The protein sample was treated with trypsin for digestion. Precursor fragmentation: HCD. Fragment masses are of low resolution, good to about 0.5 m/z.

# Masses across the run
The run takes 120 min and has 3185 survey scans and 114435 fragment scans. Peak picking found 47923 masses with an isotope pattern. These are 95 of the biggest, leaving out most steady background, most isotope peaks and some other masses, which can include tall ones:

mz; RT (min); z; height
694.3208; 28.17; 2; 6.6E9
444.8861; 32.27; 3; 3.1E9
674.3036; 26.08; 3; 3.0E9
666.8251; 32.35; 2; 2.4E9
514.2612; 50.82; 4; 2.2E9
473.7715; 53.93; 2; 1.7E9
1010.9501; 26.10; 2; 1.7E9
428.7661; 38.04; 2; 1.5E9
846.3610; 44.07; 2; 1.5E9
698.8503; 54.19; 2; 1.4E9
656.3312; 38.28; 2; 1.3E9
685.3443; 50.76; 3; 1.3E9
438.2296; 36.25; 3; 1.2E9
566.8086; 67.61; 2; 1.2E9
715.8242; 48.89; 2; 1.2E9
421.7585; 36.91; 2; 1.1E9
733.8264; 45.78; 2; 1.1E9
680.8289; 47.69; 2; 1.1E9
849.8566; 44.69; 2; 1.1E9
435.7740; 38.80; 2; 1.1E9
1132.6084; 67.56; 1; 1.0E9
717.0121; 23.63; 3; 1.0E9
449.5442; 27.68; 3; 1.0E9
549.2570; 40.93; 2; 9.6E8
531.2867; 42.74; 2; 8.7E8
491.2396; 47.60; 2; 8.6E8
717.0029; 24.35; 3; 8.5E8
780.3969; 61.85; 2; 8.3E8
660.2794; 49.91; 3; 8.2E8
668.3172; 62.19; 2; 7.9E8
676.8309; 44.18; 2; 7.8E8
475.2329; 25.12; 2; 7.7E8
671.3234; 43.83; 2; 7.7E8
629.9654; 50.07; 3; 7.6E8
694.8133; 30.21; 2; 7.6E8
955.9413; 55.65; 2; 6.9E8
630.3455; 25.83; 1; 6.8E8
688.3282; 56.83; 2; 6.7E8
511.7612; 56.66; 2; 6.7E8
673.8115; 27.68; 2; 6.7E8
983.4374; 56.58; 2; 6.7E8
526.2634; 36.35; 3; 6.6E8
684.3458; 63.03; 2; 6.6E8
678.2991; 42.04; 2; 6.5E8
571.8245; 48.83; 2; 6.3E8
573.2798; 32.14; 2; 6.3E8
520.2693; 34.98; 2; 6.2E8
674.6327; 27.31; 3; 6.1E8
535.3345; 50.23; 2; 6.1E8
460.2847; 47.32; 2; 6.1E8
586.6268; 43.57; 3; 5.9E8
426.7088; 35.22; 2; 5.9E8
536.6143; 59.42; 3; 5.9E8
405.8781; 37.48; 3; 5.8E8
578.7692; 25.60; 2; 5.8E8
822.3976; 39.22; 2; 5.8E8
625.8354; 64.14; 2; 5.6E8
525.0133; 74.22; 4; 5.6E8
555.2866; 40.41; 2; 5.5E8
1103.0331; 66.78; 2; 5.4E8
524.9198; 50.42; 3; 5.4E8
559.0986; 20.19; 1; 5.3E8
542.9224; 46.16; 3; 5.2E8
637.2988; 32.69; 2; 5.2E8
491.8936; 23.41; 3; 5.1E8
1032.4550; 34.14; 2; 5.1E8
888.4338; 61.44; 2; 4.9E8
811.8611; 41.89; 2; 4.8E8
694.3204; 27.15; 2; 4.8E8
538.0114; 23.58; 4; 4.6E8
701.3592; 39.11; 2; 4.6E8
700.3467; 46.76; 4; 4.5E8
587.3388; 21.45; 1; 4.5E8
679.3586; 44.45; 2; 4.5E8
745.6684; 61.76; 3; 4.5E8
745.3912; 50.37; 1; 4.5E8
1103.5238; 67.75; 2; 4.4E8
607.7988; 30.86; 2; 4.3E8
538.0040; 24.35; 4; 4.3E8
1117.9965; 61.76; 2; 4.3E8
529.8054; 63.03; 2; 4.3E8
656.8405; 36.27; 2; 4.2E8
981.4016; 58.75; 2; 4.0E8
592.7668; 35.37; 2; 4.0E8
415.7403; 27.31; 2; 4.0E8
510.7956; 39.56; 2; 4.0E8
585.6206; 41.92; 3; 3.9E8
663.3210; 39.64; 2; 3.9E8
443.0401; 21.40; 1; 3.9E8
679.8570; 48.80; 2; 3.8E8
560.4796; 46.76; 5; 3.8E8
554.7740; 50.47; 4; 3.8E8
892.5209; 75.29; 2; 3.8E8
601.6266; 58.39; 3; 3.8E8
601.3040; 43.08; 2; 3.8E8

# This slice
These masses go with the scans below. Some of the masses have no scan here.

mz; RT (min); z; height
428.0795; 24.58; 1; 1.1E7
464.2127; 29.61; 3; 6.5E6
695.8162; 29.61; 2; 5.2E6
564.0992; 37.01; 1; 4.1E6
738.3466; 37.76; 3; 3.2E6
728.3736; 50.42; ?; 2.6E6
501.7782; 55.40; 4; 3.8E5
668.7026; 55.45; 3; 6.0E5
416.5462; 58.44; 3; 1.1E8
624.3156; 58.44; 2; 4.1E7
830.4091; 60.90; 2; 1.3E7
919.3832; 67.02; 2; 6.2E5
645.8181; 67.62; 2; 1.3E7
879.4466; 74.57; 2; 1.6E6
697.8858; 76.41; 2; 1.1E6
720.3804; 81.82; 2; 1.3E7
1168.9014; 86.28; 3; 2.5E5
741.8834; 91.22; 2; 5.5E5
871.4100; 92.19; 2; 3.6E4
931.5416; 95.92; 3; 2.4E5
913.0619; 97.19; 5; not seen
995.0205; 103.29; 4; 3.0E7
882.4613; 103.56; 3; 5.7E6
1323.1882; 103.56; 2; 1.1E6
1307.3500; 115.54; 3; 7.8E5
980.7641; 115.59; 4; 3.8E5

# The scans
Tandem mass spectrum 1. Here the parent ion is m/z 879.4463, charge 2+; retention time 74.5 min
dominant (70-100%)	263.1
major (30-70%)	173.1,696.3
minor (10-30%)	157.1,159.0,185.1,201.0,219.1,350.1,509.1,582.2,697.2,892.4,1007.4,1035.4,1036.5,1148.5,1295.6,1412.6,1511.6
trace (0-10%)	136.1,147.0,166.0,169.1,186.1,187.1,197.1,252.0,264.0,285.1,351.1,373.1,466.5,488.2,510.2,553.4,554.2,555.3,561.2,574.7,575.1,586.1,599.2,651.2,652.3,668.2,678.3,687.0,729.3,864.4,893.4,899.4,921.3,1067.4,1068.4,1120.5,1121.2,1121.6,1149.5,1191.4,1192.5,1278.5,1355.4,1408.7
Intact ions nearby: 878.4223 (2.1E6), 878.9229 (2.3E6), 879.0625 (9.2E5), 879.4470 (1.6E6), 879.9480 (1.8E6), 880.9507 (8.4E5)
Candidate peptides:
1) TLTEHNPAGNIFISPF [99%]
Peak annotations: 166.0 [y1], 197.1 [b2-H2O], 263.1 [y2], 350.1 [y3], 351.1 [y3 isotope], 574.7 [b11²⁺], 582.2 [b5], 668.2 [a6], 678.3 [b6-H2O], 696.3 [b6], 697.2 [b6 isotope], 864.4 [b8], 921.3 [b9], 1035.4 [b10], 1036.5 [b10 isotope], 1148.5 [b11], 1149.5 [b11 isotope], 1278.5 [b12-NH3], 1295.6 [b12], 1408.7 [b13]

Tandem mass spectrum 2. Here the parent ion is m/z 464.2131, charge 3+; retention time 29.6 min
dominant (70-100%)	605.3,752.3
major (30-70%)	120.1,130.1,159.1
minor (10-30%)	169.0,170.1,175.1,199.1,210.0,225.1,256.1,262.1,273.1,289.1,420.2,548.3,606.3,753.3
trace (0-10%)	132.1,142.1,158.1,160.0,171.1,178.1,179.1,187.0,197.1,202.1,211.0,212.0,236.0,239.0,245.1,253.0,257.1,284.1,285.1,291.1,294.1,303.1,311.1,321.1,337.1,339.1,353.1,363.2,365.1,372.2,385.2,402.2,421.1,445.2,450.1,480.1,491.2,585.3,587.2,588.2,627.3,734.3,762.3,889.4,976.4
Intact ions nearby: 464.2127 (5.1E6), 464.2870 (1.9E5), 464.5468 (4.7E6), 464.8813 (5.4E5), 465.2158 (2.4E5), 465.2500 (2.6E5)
Candidate peptides:
1) NWNSHFGGAGTSR [98%]
Peak annotations: 120.1 [imm(F)], 158.1 [y1-NH3], 159.1 [imm(W)], 175.1 [y1], 245.1 [y2-NH3], 262.1 [y2], 273.1 [a2], 284.1 [b2-NH3], 303.1 [y7²⁺], 363.2 [y3], 402.2 [y4-H2O], 420.2 [y4], 421.1 [y4 isotope], 445.2 [y9²⁺], 491.2 [y5], 548.3 [y6], 587.2 [y7-H2O], 605.3 [y7], 606.3 [y7 isotope], 734.3 [y8-H2O], 752.3 [y8], 753.3 [y8 isotope], 889.4 [y9], 976.4 [y10]

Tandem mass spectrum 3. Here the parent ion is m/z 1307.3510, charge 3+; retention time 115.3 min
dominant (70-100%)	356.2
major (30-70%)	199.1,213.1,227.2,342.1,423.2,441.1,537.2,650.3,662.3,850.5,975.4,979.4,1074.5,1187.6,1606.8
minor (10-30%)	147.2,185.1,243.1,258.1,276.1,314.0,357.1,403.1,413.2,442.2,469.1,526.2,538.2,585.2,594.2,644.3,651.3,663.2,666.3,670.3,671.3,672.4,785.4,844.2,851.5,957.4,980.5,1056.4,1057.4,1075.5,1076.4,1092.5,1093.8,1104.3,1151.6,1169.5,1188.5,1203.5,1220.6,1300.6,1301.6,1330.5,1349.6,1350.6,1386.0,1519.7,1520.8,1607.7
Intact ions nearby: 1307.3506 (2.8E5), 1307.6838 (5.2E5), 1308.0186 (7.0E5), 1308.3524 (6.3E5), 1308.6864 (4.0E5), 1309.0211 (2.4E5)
Candidate peptides:
1) ILELPFASGTMSMLVLLPDEVSNLEQLESIINFEK [90%]
Peak annotations: 147.2 [y1], 199.1 [a2], 227.2 [b2], 258.1 [y2-H2O], 276.1 [y2], 356.2 [b3], 357.1 [b3 isotope], 423.2 [y3], 469.1 [b4], 537.2 [y4], 538.2 [y4 isotope], 650.3 [y5], 850.5 [y7], 851.5 [y7 isotope], 957.4 [b18²⁺], 979.4 [y8], 980.5 [y8 isotope], 1092.5 [y9], 1203.5 [y10-NH3], 1220.6 [y10], 1349.6 [y11]

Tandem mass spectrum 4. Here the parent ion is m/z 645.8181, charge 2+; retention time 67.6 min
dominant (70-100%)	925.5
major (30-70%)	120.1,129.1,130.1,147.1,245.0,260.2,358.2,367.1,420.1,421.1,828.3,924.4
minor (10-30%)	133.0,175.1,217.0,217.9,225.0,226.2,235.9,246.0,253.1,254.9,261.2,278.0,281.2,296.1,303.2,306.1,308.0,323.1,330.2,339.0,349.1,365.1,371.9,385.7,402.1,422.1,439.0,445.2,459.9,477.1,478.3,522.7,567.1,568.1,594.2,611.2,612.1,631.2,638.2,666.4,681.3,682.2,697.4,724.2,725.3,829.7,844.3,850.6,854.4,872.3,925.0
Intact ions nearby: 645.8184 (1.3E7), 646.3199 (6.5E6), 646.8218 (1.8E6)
Candidate peptides:
1) (carb)-ADHPFLFC(cam)IK [65%]
2) something unlisted [35%]
Peak annotations: 120.1 [imm(F)], 129.1 [y1-H2O], 147.1 [y1], 260.2 [y2], 339.0 [a3], 349.1 [b3-H2O], 367.1 [b3], 402.1 [y3-H2O], 420.1 [y3], 567.1 [y4], 611.2 [b5], 724.2 [b6], 924.4 [y7]

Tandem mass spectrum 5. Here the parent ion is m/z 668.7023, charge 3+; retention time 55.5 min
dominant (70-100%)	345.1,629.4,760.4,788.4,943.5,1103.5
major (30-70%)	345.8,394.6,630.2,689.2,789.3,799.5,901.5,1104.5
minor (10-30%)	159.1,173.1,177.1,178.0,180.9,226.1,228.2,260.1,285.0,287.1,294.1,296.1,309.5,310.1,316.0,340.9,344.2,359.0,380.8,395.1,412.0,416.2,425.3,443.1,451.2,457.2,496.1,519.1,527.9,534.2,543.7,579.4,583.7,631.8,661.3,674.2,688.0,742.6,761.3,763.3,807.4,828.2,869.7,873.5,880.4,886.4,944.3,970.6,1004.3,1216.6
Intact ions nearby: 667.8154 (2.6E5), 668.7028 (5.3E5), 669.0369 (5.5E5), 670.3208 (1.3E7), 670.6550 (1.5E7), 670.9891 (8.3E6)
Candidate peptides:
1) HRPQVAVIC(cam)GSGLGGLINR [99%]
Peak annotations: 260.1 [b4²⁺], 294.1 [b2], 345.1 [b6²⁺], 394.6 [b7²⁺], 451.2 [b8²⁺], 519.1 [b4], 629.4 [y6], 630.2 [y6 isotope], 631.8 [b12²⁺], 661.3 [a6], 689.2 [b6], 760.4 [a7], 788.4 [b7], 789.3 [b7 isotope], 799.5 [y8], 807.4 [y16²⁺], 873.5 [a8], 886.4 [y9], 901.5 [b8], 943.5 [y10], 944.3 [y10 isotope], 1103.5 [y11], 1104.5 [y11 isotope], 1216.6 [y12]

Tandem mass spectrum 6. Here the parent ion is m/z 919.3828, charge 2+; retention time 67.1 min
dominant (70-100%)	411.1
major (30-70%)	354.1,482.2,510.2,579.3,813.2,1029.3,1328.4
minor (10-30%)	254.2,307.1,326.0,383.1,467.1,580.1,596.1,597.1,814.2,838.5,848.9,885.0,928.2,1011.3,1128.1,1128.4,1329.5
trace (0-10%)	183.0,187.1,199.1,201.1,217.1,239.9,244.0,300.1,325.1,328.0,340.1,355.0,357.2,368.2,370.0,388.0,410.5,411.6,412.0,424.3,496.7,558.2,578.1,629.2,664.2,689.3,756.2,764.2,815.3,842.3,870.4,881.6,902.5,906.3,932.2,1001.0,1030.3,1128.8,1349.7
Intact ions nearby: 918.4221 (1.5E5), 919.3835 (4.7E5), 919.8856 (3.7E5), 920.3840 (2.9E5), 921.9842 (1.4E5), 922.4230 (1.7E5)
Candidate peptides:
1) C(pyrocam)PLGVSLVTDGC(cam)EC(cam)C(cam)K [50%]
2) something unlisted [50%]
Peak annotations: 307.1 [y2], 326.0 [a3], 354.1 [b3], 355.0 [b3 isotope], 383.1 [a4], 411.1 [b4], 467.1 [y3], 482.2 [a5], 510.2 [b5], 578.1 [y4-H2O], 579.3 [b6-H2O], 596.1 [y4], 756.2 [y5], 813.2 [y6], 814.2 [y6 isotope], 928.2 [y7], 1011.3 [y8-H2O], 1029.3 [y8], 1030.3 [y8 isotope], 1128.4 [y9], 1328.4 [y11], 1329.5 [y11 isotope]

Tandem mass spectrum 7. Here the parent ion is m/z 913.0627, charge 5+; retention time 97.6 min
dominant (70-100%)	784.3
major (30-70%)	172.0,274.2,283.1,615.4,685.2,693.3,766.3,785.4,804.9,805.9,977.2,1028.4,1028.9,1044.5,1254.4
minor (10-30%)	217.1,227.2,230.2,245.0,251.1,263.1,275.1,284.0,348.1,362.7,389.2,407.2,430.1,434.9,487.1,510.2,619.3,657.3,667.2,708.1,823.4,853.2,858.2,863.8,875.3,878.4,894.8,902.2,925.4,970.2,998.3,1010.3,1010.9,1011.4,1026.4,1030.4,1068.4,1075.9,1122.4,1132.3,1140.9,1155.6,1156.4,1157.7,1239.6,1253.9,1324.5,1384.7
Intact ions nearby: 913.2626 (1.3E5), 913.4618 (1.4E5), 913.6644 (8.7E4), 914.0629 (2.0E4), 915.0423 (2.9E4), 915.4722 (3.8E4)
Candidate peptides:
1) DNDLVVQEIATRPLTQDLLQHEDC(cam)YILDQGGFKIYVWR [90%]
Peak annotations: 230.2 [b2], 685.2 [y11²⁺], 766.3 [b7-H2O], 784.3 [b7], 785.4 [b7 isotope], 1011.4 [y7 or b18²⁺], 1026.4 [b9], 1068.4 [y8 or b19²⁺], 1132.3 [b20²⁺], 1384.7 [y22²⁺]

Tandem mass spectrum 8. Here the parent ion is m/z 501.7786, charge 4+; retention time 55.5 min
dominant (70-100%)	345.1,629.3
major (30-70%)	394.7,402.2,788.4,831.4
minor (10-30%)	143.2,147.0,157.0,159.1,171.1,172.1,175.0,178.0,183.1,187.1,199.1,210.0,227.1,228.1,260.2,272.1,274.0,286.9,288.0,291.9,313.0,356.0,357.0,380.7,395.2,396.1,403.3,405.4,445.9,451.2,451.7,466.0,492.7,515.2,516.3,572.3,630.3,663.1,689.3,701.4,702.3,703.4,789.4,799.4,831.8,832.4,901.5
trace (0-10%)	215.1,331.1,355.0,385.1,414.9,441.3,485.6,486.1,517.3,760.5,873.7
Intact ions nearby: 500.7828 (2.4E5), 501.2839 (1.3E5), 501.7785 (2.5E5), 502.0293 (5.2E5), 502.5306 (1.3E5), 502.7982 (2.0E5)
The same neutral mass as scan 5, in a different charge state and at about the same time. Recurring here: scan 5's b6, b6²⁺, b7, b7²⁺, b8, b8²⁺, y6 and y8.
Candidate peptides:
1) HRPQVAVIC(cam)GSGLGGLINR [99%]
Peak annotations: 175.0 [y1], 260.2 [b4²⁺], 272.1 [y2-NH3], 345.1 [b6²⁺], 394.7 [b7²⁺], 402.2 [y3], 451.2 [b8²⁺], 515.2 [y4], 572.3 [y5], 629.3 [y6], 630.3 [y6 isotope], 689.3 [b6], 788.4 [b7], 789.4 [b7 isotope], 799.4 [y8], 901.5 [b8]

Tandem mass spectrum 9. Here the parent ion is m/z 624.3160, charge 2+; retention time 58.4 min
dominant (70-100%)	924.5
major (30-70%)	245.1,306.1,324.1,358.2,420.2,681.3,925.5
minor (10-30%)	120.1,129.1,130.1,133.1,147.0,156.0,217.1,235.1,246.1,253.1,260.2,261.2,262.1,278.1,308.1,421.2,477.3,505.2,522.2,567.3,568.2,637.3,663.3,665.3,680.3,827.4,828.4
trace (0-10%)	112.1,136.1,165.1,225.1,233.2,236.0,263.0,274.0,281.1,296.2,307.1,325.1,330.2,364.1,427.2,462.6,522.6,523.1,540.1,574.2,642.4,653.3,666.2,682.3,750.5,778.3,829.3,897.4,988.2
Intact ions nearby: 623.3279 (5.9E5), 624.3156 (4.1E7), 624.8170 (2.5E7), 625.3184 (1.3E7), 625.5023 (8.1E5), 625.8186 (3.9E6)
Candidate peptides:
1) ADHPFLFC(cam)IK [99%]
Peak annotations: 120.1 [imm(F)], 129.1 [y1-H2O], 130.1 [y1-NH3], 147.0 [y1], 260.2 [y2], 296.2 [a3], 306.1 [b3-H2O], 324.1 [b3], 420.2 [y3], 421.2 [b4], 540.1 [a5], 567.3 [y4], 653.3 [a6], 663.3 [b6-H2O], 680.3 [y5], 681.3 [b6], 682.3 [b6 isotope], 827.4 [y6], 828.4 [b7], 829.3 [b7 isotope], 924.5 [y7], 925.5 [y7 isotope]

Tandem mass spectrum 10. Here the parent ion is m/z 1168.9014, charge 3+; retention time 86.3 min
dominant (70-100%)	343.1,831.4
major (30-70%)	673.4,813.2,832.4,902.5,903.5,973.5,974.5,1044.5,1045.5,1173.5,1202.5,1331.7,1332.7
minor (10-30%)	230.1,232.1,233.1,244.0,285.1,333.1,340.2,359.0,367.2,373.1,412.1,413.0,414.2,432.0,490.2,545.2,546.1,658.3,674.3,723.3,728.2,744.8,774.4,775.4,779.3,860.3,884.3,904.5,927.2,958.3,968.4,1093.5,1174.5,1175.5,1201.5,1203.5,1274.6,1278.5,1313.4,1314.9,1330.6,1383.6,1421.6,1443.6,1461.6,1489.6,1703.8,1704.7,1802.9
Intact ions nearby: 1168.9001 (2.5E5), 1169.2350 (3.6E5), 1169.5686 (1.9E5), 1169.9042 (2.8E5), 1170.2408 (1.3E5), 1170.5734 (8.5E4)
Candidate peptides:
1) NDLFLSEVFHQASVDVNEEGTEAAAGTGAIVTGR [99%]
Peak annotations: 230.1 [b2], 232.1 [y2], 333.1 [y3], 343.1 [b3], 490.2 [b4], 545.2 [y5], 673.4 [y7], 674.3 [y7 isotope], 744.8 [b13²⁺], 774.4 [y8], 831.4 [y9], 902.5 [y10], 903.5 [y10 isotope], 958.3 [b17²⁺], 968.4 [y29³⁺], 973.5 [y11], 1044.5 [y12], 1045.5 [y12 isotope], 1173.5 [y13], 1174.5 [y13 isotope], 1202.5 [b10], 1203.5 [b10 isotope], 1274.6 [y14], 1330.6 [b11], 1331.7 [y15], 1332.7 [y15 isotope], 1383.6 [b12-H2O], 1443.6 [y16-NH3 or y29-NH3²⁺], 1703.8 [y18], 1704.7 [y18 isotope], 1802.9 [y19]

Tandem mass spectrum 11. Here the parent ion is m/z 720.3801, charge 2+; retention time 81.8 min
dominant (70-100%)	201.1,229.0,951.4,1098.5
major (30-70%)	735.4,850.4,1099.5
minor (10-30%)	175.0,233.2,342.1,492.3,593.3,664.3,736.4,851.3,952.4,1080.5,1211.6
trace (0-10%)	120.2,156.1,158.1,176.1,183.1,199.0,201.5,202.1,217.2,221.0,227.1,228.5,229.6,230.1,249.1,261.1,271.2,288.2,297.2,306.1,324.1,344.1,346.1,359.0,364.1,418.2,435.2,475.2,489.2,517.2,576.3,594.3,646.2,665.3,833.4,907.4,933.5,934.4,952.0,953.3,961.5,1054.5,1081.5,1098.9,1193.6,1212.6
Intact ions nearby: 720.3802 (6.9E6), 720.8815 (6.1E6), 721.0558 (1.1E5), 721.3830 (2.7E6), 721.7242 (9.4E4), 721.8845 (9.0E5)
Candidate peptides:
1) DLLFTDAATGFLR [99%]
Peak annotations: 158.1 [y1-NH3], 175.0 [y1], 201.1 [a2], 229.0 [b2], 271.2 [y2-NH3], 288.2 [y2], 342.1 [b3], 418.2 [y3-NH3], 435.2 [y3], 475.2 [y4-NH3], 489.2 [b4], 492.3 [y4], 576.3 [y5-NH3], 593.3 [y5], 594.3 [y5 isotope], 664.3 [y6], 665.3 [y6 isotope], 735.4 [y7], 736.4 [y7 isotope], 833.4 [y8-NH3], 850.4 [y8], 851.3 [y8 isotope], 933.5 [y9-H2O], 951.4 [y9], 1080.5 [y10-H2O], 1098.5 [y10], 1193.6 [y11-H2O], 1211.6 [y11], 1212.6 [y11 isotope]

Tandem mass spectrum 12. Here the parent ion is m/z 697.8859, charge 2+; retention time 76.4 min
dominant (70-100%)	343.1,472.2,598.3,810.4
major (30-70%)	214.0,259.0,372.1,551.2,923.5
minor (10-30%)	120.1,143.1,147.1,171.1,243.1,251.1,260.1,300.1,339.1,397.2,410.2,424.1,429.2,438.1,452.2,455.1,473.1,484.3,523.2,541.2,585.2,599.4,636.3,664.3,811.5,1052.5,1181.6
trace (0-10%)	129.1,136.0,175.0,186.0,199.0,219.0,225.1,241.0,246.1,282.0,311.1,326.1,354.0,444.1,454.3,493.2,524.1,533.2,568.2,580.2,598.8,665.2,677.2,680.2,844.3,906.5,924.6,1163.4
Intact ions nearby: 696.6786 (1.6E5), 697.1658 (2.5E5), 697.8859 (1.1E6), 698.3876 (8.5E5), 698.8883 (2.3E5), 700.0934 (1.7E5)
Candidate peptides:
1) (carb)-GLEELLVGGSHLK [85%]
2) something unlisted [15%]
Peak annotations: 129.1 [y1-H2O], 147.1 [y1], 186.0 [a2], 214.0 [b2], 243.1 [y2-NH3], 260.1 [y2], 300.1 [y6²⁺], 343.1 [b3], 397.2 [y3], 444.1 [a4], 455.1 [b4-NH3], 472.2 [b4], 473.1 [b4 isotope], 484.3 [y4], 523.2 [y5-H2O], 524.1 [y5-H2O isotope], 541.2 [y5], 580.2 [y6-H2O], 585.2 [b5], 598.3 [y6], 680.2 [b6-H2O or y7-NH3], 810.4 [y8], 811.5 [y8 isotope], 906.5 [y9-NH3], 923.5 [y9], 924.6 [y9 isotope], 1052.5 [y10], 1181.6 [y11]

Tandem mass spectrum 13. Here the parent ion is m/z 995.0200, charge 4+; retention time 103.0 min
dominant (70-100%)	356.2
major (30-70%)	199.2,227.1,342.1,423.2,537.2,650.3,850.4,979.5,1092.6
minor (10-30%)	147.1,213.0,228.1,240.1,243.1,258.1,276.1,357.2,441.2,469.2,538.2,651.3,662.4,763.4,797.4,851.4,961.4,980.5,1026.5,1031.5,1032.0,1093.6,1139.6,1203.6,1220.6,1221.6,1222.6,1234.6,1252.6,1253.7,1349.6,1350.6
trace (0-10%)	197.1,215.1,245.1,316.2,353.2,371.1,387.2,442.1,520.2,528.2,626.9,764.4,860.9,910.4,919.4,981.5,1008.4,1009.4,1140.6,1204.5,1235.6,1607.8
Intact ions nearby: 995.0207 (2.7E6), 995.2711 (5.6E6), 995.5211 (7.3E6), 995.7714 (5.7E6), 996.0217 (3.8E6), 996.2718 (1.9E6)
Candidate peptides:
1) ILELPFASGTM(cam)SMLVLLPDEVSNLEQLESIINFEK [15%]
2) ILELPFASGTMSM(cam)LVLLPDEVSNLEQLESIINFEK [15%]
3) something unlisted [70%]
Too few site-determining ions to place the modification firmly.
Peak annotations for the first candidate: 147.1 [y1], 199.2 [a2], 227.1 [b2], 258.1 [y2-H2O], 276.1 [y2], 356.2 [b3], 357.2 [b3 isotope], 423.2 [y3], 441.2 [a4], 469.2 [b4], 520.2 [y4-NH3], 537.2 [y4], 538.2 [y4 isotope], 650.3 [y5], 651.3 [y5 isotope], 763.4 [y6], 764.4 [y6 isotope], 850.4 [y7], 851.4 [y7 isotope], 910.4 [b9-H2O], 961.4 [y8-H2O], 979.5 [y8], 980.5 [y8 isotope], 1092.6 [y9], 1093.6 [y9 isotope], 1203.6 [y10-NH3], 1204.5 [y10-NH3 isotope], 1220.6 [y10], 1221.6 [y10 isotope], 1349.6 [y11], 1350.6 [y11 isotope], 1607.8 [b29²⁺]

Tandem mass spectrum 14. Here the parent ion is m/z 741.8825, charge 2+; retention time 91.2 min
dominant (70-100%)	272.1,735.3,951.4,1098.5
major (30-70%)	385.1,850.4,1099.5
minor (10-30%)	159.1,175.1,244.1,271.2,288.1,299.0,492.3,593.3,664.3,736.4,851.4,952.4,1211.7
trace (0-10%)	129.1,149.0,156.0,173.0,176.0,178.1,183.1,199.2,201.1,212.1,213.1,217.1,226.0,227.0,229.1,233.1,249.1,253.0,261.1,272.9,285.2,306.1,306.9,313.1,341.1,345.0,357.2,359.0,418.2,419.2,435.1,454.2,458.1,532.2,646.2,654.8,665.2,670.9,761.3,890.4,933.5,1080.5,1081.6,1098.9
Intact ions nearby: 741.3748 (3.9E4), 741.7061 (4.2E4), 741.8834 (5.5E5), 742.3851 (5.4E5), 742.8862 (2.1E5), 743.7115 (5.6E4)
Relative to scan 11, the neutral mass is about 43.00 Da heavier. Recurring here: scan 11's y4, y5, y6, y7, y8, y9, y10 and y11. Moved by the same mass: that scan's b2 to 272.1, b3 to 385.1, b4 to 532.2.
Candidate peptides:
1) (carb)-DLLFTDAATGFLR [90%]
Peak annotations: 159.1 [b1], 175.1 [y1], 244.1 [a2], 271.2 [y2-NH3], 272.1 [b2], 288.1 [y2], 357.2 [a3], 385.1 [b3], 418.2 [y3-NH3], 435.1 [y3], 492.3 [y4], 532.2 [b4], 593.3 [y5], 664.3 [y6], 665.2 [y6 isotope], 735.3 [y7], 736.4 [y7 isotope], 850.4 [y8], 851.4 [y8 isotope], 890.4 [b8], 933.5 [y9-H2O], 951.4 [y9], 952.4 [y9 isotope], 1080.5 [y10-H2O], 1081.6 [y10-H2O isotope], 1098.5 [y10], 1211.7 [y11]

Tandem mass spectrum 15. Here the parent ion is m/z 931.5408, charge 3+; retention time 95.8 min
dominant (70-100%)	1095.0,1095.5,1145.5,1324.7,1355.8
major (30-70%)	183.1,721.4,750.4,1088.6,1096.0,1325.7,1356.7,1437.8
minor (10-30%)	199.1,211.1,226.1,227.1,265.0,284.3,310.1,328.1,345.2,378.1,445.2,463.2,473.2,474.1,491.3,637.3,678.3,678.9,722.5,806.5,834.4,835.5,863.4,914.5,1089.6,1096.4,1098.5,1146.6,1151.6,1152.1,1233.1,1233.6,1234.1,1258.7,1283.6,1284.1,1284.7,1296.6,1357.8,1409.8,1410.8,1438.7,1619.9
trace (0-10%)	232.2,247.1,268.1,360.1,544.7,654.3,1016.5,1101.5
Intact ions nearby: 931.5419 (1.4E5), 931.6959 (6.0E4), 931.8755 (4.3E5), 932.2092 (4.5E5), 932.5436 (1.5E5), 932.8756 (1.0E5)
Candidate peptides:
1) LLTYLPGRPIAEIPIGPQLLYEIGR [99%]
Peak annotations: 199.1 [a2], 227.1 [b2], 232.2 [y2], 310.1 [b3-H2O], 328.1 [b3], 345.2 [y3], 463.2 [a4], 473.2 [b4-H2O], 491.3 [b4], 544.7 [y9²⁺], 637.3 [y5], 654.3 [b12-NH3²⁺ or b12-H2O²⁺], 678.3 [y12²⁺], 750.4 [y6], 863.4 [y7], 914.5 [b8], 1088.6 [y9], 1089.6 [y9 isotope], 1095.0 [y20²⁺], 1145.5 [y10], 1146.6 [y10 isotope], 1233.6 [y22²⁺], 1258.7 [y11], 1283.6 [y23²⁺], 1324.7 [b12], 1325.7 [b12 isotope], 1355.8 [y12], 1356.7 [y12 isotope], 1437.8 [b13], 1438.7 [b13 isotope]

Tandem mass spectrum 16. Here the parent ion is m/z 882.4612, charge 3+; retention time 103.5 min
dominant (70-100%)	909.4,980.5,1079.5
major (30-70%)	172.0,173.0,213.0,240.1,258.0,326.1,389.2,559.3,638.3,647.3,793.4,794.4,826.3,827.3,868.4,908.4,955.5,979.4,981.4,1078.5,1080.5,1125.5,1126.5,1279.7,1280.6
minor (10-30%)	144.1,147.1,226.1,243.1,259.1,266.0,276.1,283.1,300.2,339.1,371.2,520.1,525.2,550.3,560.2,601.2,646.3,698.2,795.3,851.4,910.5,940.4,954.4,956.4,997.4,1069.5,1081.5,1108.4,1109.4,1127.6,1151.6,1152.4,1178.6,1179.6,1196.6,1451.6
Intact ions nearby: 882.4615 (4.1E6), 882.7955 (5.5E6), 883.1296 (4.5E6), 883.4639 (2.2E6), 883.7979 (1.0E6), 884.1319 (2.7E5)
Candidate peptides:
1) (carb)-QKPQITEEQLETVVADFSGLLEK [90%]
Peak annotations: 144.1 [a1], 147.1 [y1], 172.0 [b1], 276.1 [y2], 283.1 [b2-NH3], 300.2 [b2], 371.2 [y3-H2O], 389.2 [y3], 525.2 [b4], 559.3 [y5], 560.2 [y5 isotope], 638.3 [b5], 646.3 [y6], 793.4 [y7], 851.4 [b7-NH3], 868.4 [b7], 908.4 [y8], 954.4 [y17²⁺], 979.4 [y9], 997.4 [b8], 1078.5 [y10], 1108.4 [b9-NH3], 1125.5 [b9], 1451.6 [b12-NH3]

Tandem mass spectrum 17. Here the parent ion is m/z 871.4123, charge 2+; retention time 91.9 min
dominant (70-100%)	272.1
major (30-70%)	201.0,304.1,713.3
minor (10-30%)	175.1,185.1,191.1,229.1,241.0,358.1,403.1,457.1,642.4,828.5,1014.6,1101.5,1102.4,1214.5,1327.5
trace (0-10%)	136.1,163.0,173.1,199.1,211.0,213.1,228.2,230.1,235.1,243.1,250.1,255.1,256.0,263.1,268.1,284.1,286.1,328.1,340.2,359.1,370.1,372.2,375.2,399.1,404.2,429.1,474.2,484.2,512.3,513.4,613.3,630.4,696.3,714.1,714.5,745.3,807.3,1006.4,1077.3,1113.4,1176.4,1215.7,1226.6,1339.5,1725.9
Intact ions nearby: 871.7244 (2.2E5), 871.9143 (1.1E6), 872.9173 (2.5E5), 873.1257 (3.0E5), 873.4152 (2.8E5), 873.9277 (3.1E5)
Candidate peptides:
1) (carb)-FLVYVANFDENDPR [85%]
2) something unlisted [15%]
Peak annotations: 136.1 [imm(Y)], 163.0 [a1], 175.1 [y1], 191.1 [b1], 255.1 [y2-NH3], 272.1 [y2], 286.1 [b2-H2O], 304.1 [b2], 370.1 [y3-NH3], 375.2 [a3], 403.1 [b3], 404.2 [b3 isotope], 484.2 [y4-NH3], 613.3 [y5-NH3], 630.4 [y5], 745.3 [y6], 1006.4 [y8], 1077.3 [y9], 1176.4 [y10], 1327.5 [a11], 1339.5 [y11]

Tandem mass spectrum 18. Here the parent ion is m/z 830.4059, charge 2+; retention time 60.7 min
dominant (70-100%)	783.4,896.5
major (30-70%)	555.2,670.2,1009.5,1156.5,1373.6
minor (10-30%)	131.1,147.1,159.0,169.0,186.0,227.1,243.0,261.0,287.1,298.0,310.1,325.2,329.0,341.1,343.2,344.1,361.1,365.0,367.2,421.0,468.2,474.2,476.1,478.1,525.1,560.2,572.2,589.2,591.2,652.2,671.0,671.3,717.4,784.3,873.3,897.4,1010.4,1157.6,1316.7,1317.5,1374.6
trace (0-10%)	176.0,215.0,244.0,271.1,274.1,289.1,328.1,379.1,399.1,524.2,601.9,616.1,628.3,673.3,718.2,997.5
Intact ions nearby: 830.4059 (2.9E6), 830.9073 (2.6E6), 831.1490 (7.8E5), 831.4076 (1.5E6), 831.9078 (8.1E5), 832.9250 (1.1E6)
Candidate peptides:
1) TGQGC(cam)FLIIDSTGYK [99%]
Peak annotations: 131.1 [a2], 147.1 [y1], 159.0 [b2], 287.1 [b3], 310.1 [y2], 344.1 [b4], 367.2 [y3], 468.2 [y4], 476.1 [a5], 555.2 [y5], 652.2 [y6-H2O], 670.2 [y6], 783.4 [y7], 784.3 [y7 isotope], 896.5 [y8], 897.4 [y8 isotope], 1009.5 [y9], 1010.4 [y9 isotope], 1156.5 [y10], 1157.6 [y10 isotope], 1316.7 [y11], 1373.6 [y12], 1374.6 [y12 isotope]

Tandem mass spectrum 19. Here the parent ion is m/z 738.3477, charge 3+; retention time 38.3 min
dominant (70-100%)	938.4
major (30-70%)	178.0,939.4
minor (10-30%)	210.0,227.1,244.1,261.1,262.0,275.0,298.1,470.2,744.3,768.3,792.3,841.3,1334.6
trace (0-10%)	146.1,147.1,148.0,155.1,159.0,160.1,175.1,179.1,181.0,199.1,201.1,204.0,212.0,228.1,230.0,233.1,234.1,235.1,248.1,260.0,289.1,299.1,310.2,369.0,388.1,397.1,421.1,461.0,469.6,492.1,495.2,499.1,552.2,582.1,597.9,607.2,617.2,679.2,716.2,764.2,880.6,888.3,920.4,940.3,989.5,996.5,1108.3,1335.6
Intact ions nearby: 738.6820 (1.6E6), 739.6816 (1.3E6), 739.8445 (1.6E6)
Candidate peptides:
1) VTQC(cam)NLYPEAVPPHC(cam)HYK [99%]
Peak annotations: 147.1 [y1], 201.1 [b2], 310.2 [y2], 470.2 [y7²⁺], 607.2 [y4], 716.2 [b6], 744.3 [y5], 841.3 [y6], 920.4 [y7-H2O], 938.4 [y7], 939.4 [y7 isotope], 1108.3 [y9], 1334.6 [y11], 1335.6 [y11 isotope]

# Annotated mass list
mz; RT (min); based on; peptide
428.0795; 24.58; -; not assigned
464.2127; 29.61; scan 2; NWNSHFGGAGTSR
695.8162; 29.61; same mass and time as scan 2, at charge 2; NWNSHFGGAGTSR
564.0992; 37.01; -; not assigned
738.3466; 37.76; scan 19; VTQC(cam)NLYPEAVPPHC(cam)HYK
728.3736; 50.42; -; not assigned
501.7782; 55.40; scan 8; HRPQVAVIC(cam)GSGLGGLINR
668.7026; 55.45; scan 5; HRPQVAVIC(cam)GSGLGGLINR
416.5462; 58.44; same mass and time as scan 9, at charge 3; ADHPFLFC(cam)IK
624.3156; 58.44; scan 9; ADHPFLFC(cam)IK
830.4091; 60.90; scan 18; TGQGC(cam)FLIIDSTGYK
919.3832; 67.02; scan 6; C(pyrocam)PLGVSLVTDGC(cam)EC(cam)C(cam)K (only a guess)
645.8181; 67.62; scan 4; (carb)-ADHPFLFC(cam)IK (uncertain)
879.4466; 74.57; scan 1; TLTEHNPAGNIFISPF
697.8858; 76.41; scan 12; (carb)-GLEELLVGGSHLK
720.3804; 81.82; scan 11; DLLFTDAATGFLR
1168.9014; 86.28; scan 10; NDLFLSEVFHQASVDVNEEGTEAAAGTGAIVTGR
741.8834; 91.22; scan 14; (carb)-DLLFTDAATGFLR
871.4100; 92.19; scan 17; (carb)-FLVYVANFDENDPR
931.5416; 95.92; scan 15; LLTYLPGRPIAEIPIGPQLLYEIGR
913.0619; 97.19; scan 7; DNDLVVQEIATRPLTQDLLQHEDC(cam)YILDQGGFKIYVWR
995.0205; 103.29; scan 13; ILELPFASGTM(cam)SMLVLLPDEVSNLEQLESIINFEK (only a guess)
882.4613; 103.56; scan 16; (carb)-QKPQITEEQLETVVADFSGLLEK
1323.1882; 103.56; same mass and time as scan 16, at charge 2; (carb)-QKPQITEEQLETVVADFSGLLEK
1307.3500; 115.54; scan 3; ILELPFASGTMSMLVLLPDEVSNLEQLESIINFEK
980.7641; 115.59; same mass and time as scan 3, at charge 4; ILELPFASGTMSMLVLLPDEVSNLEQLESIINFEK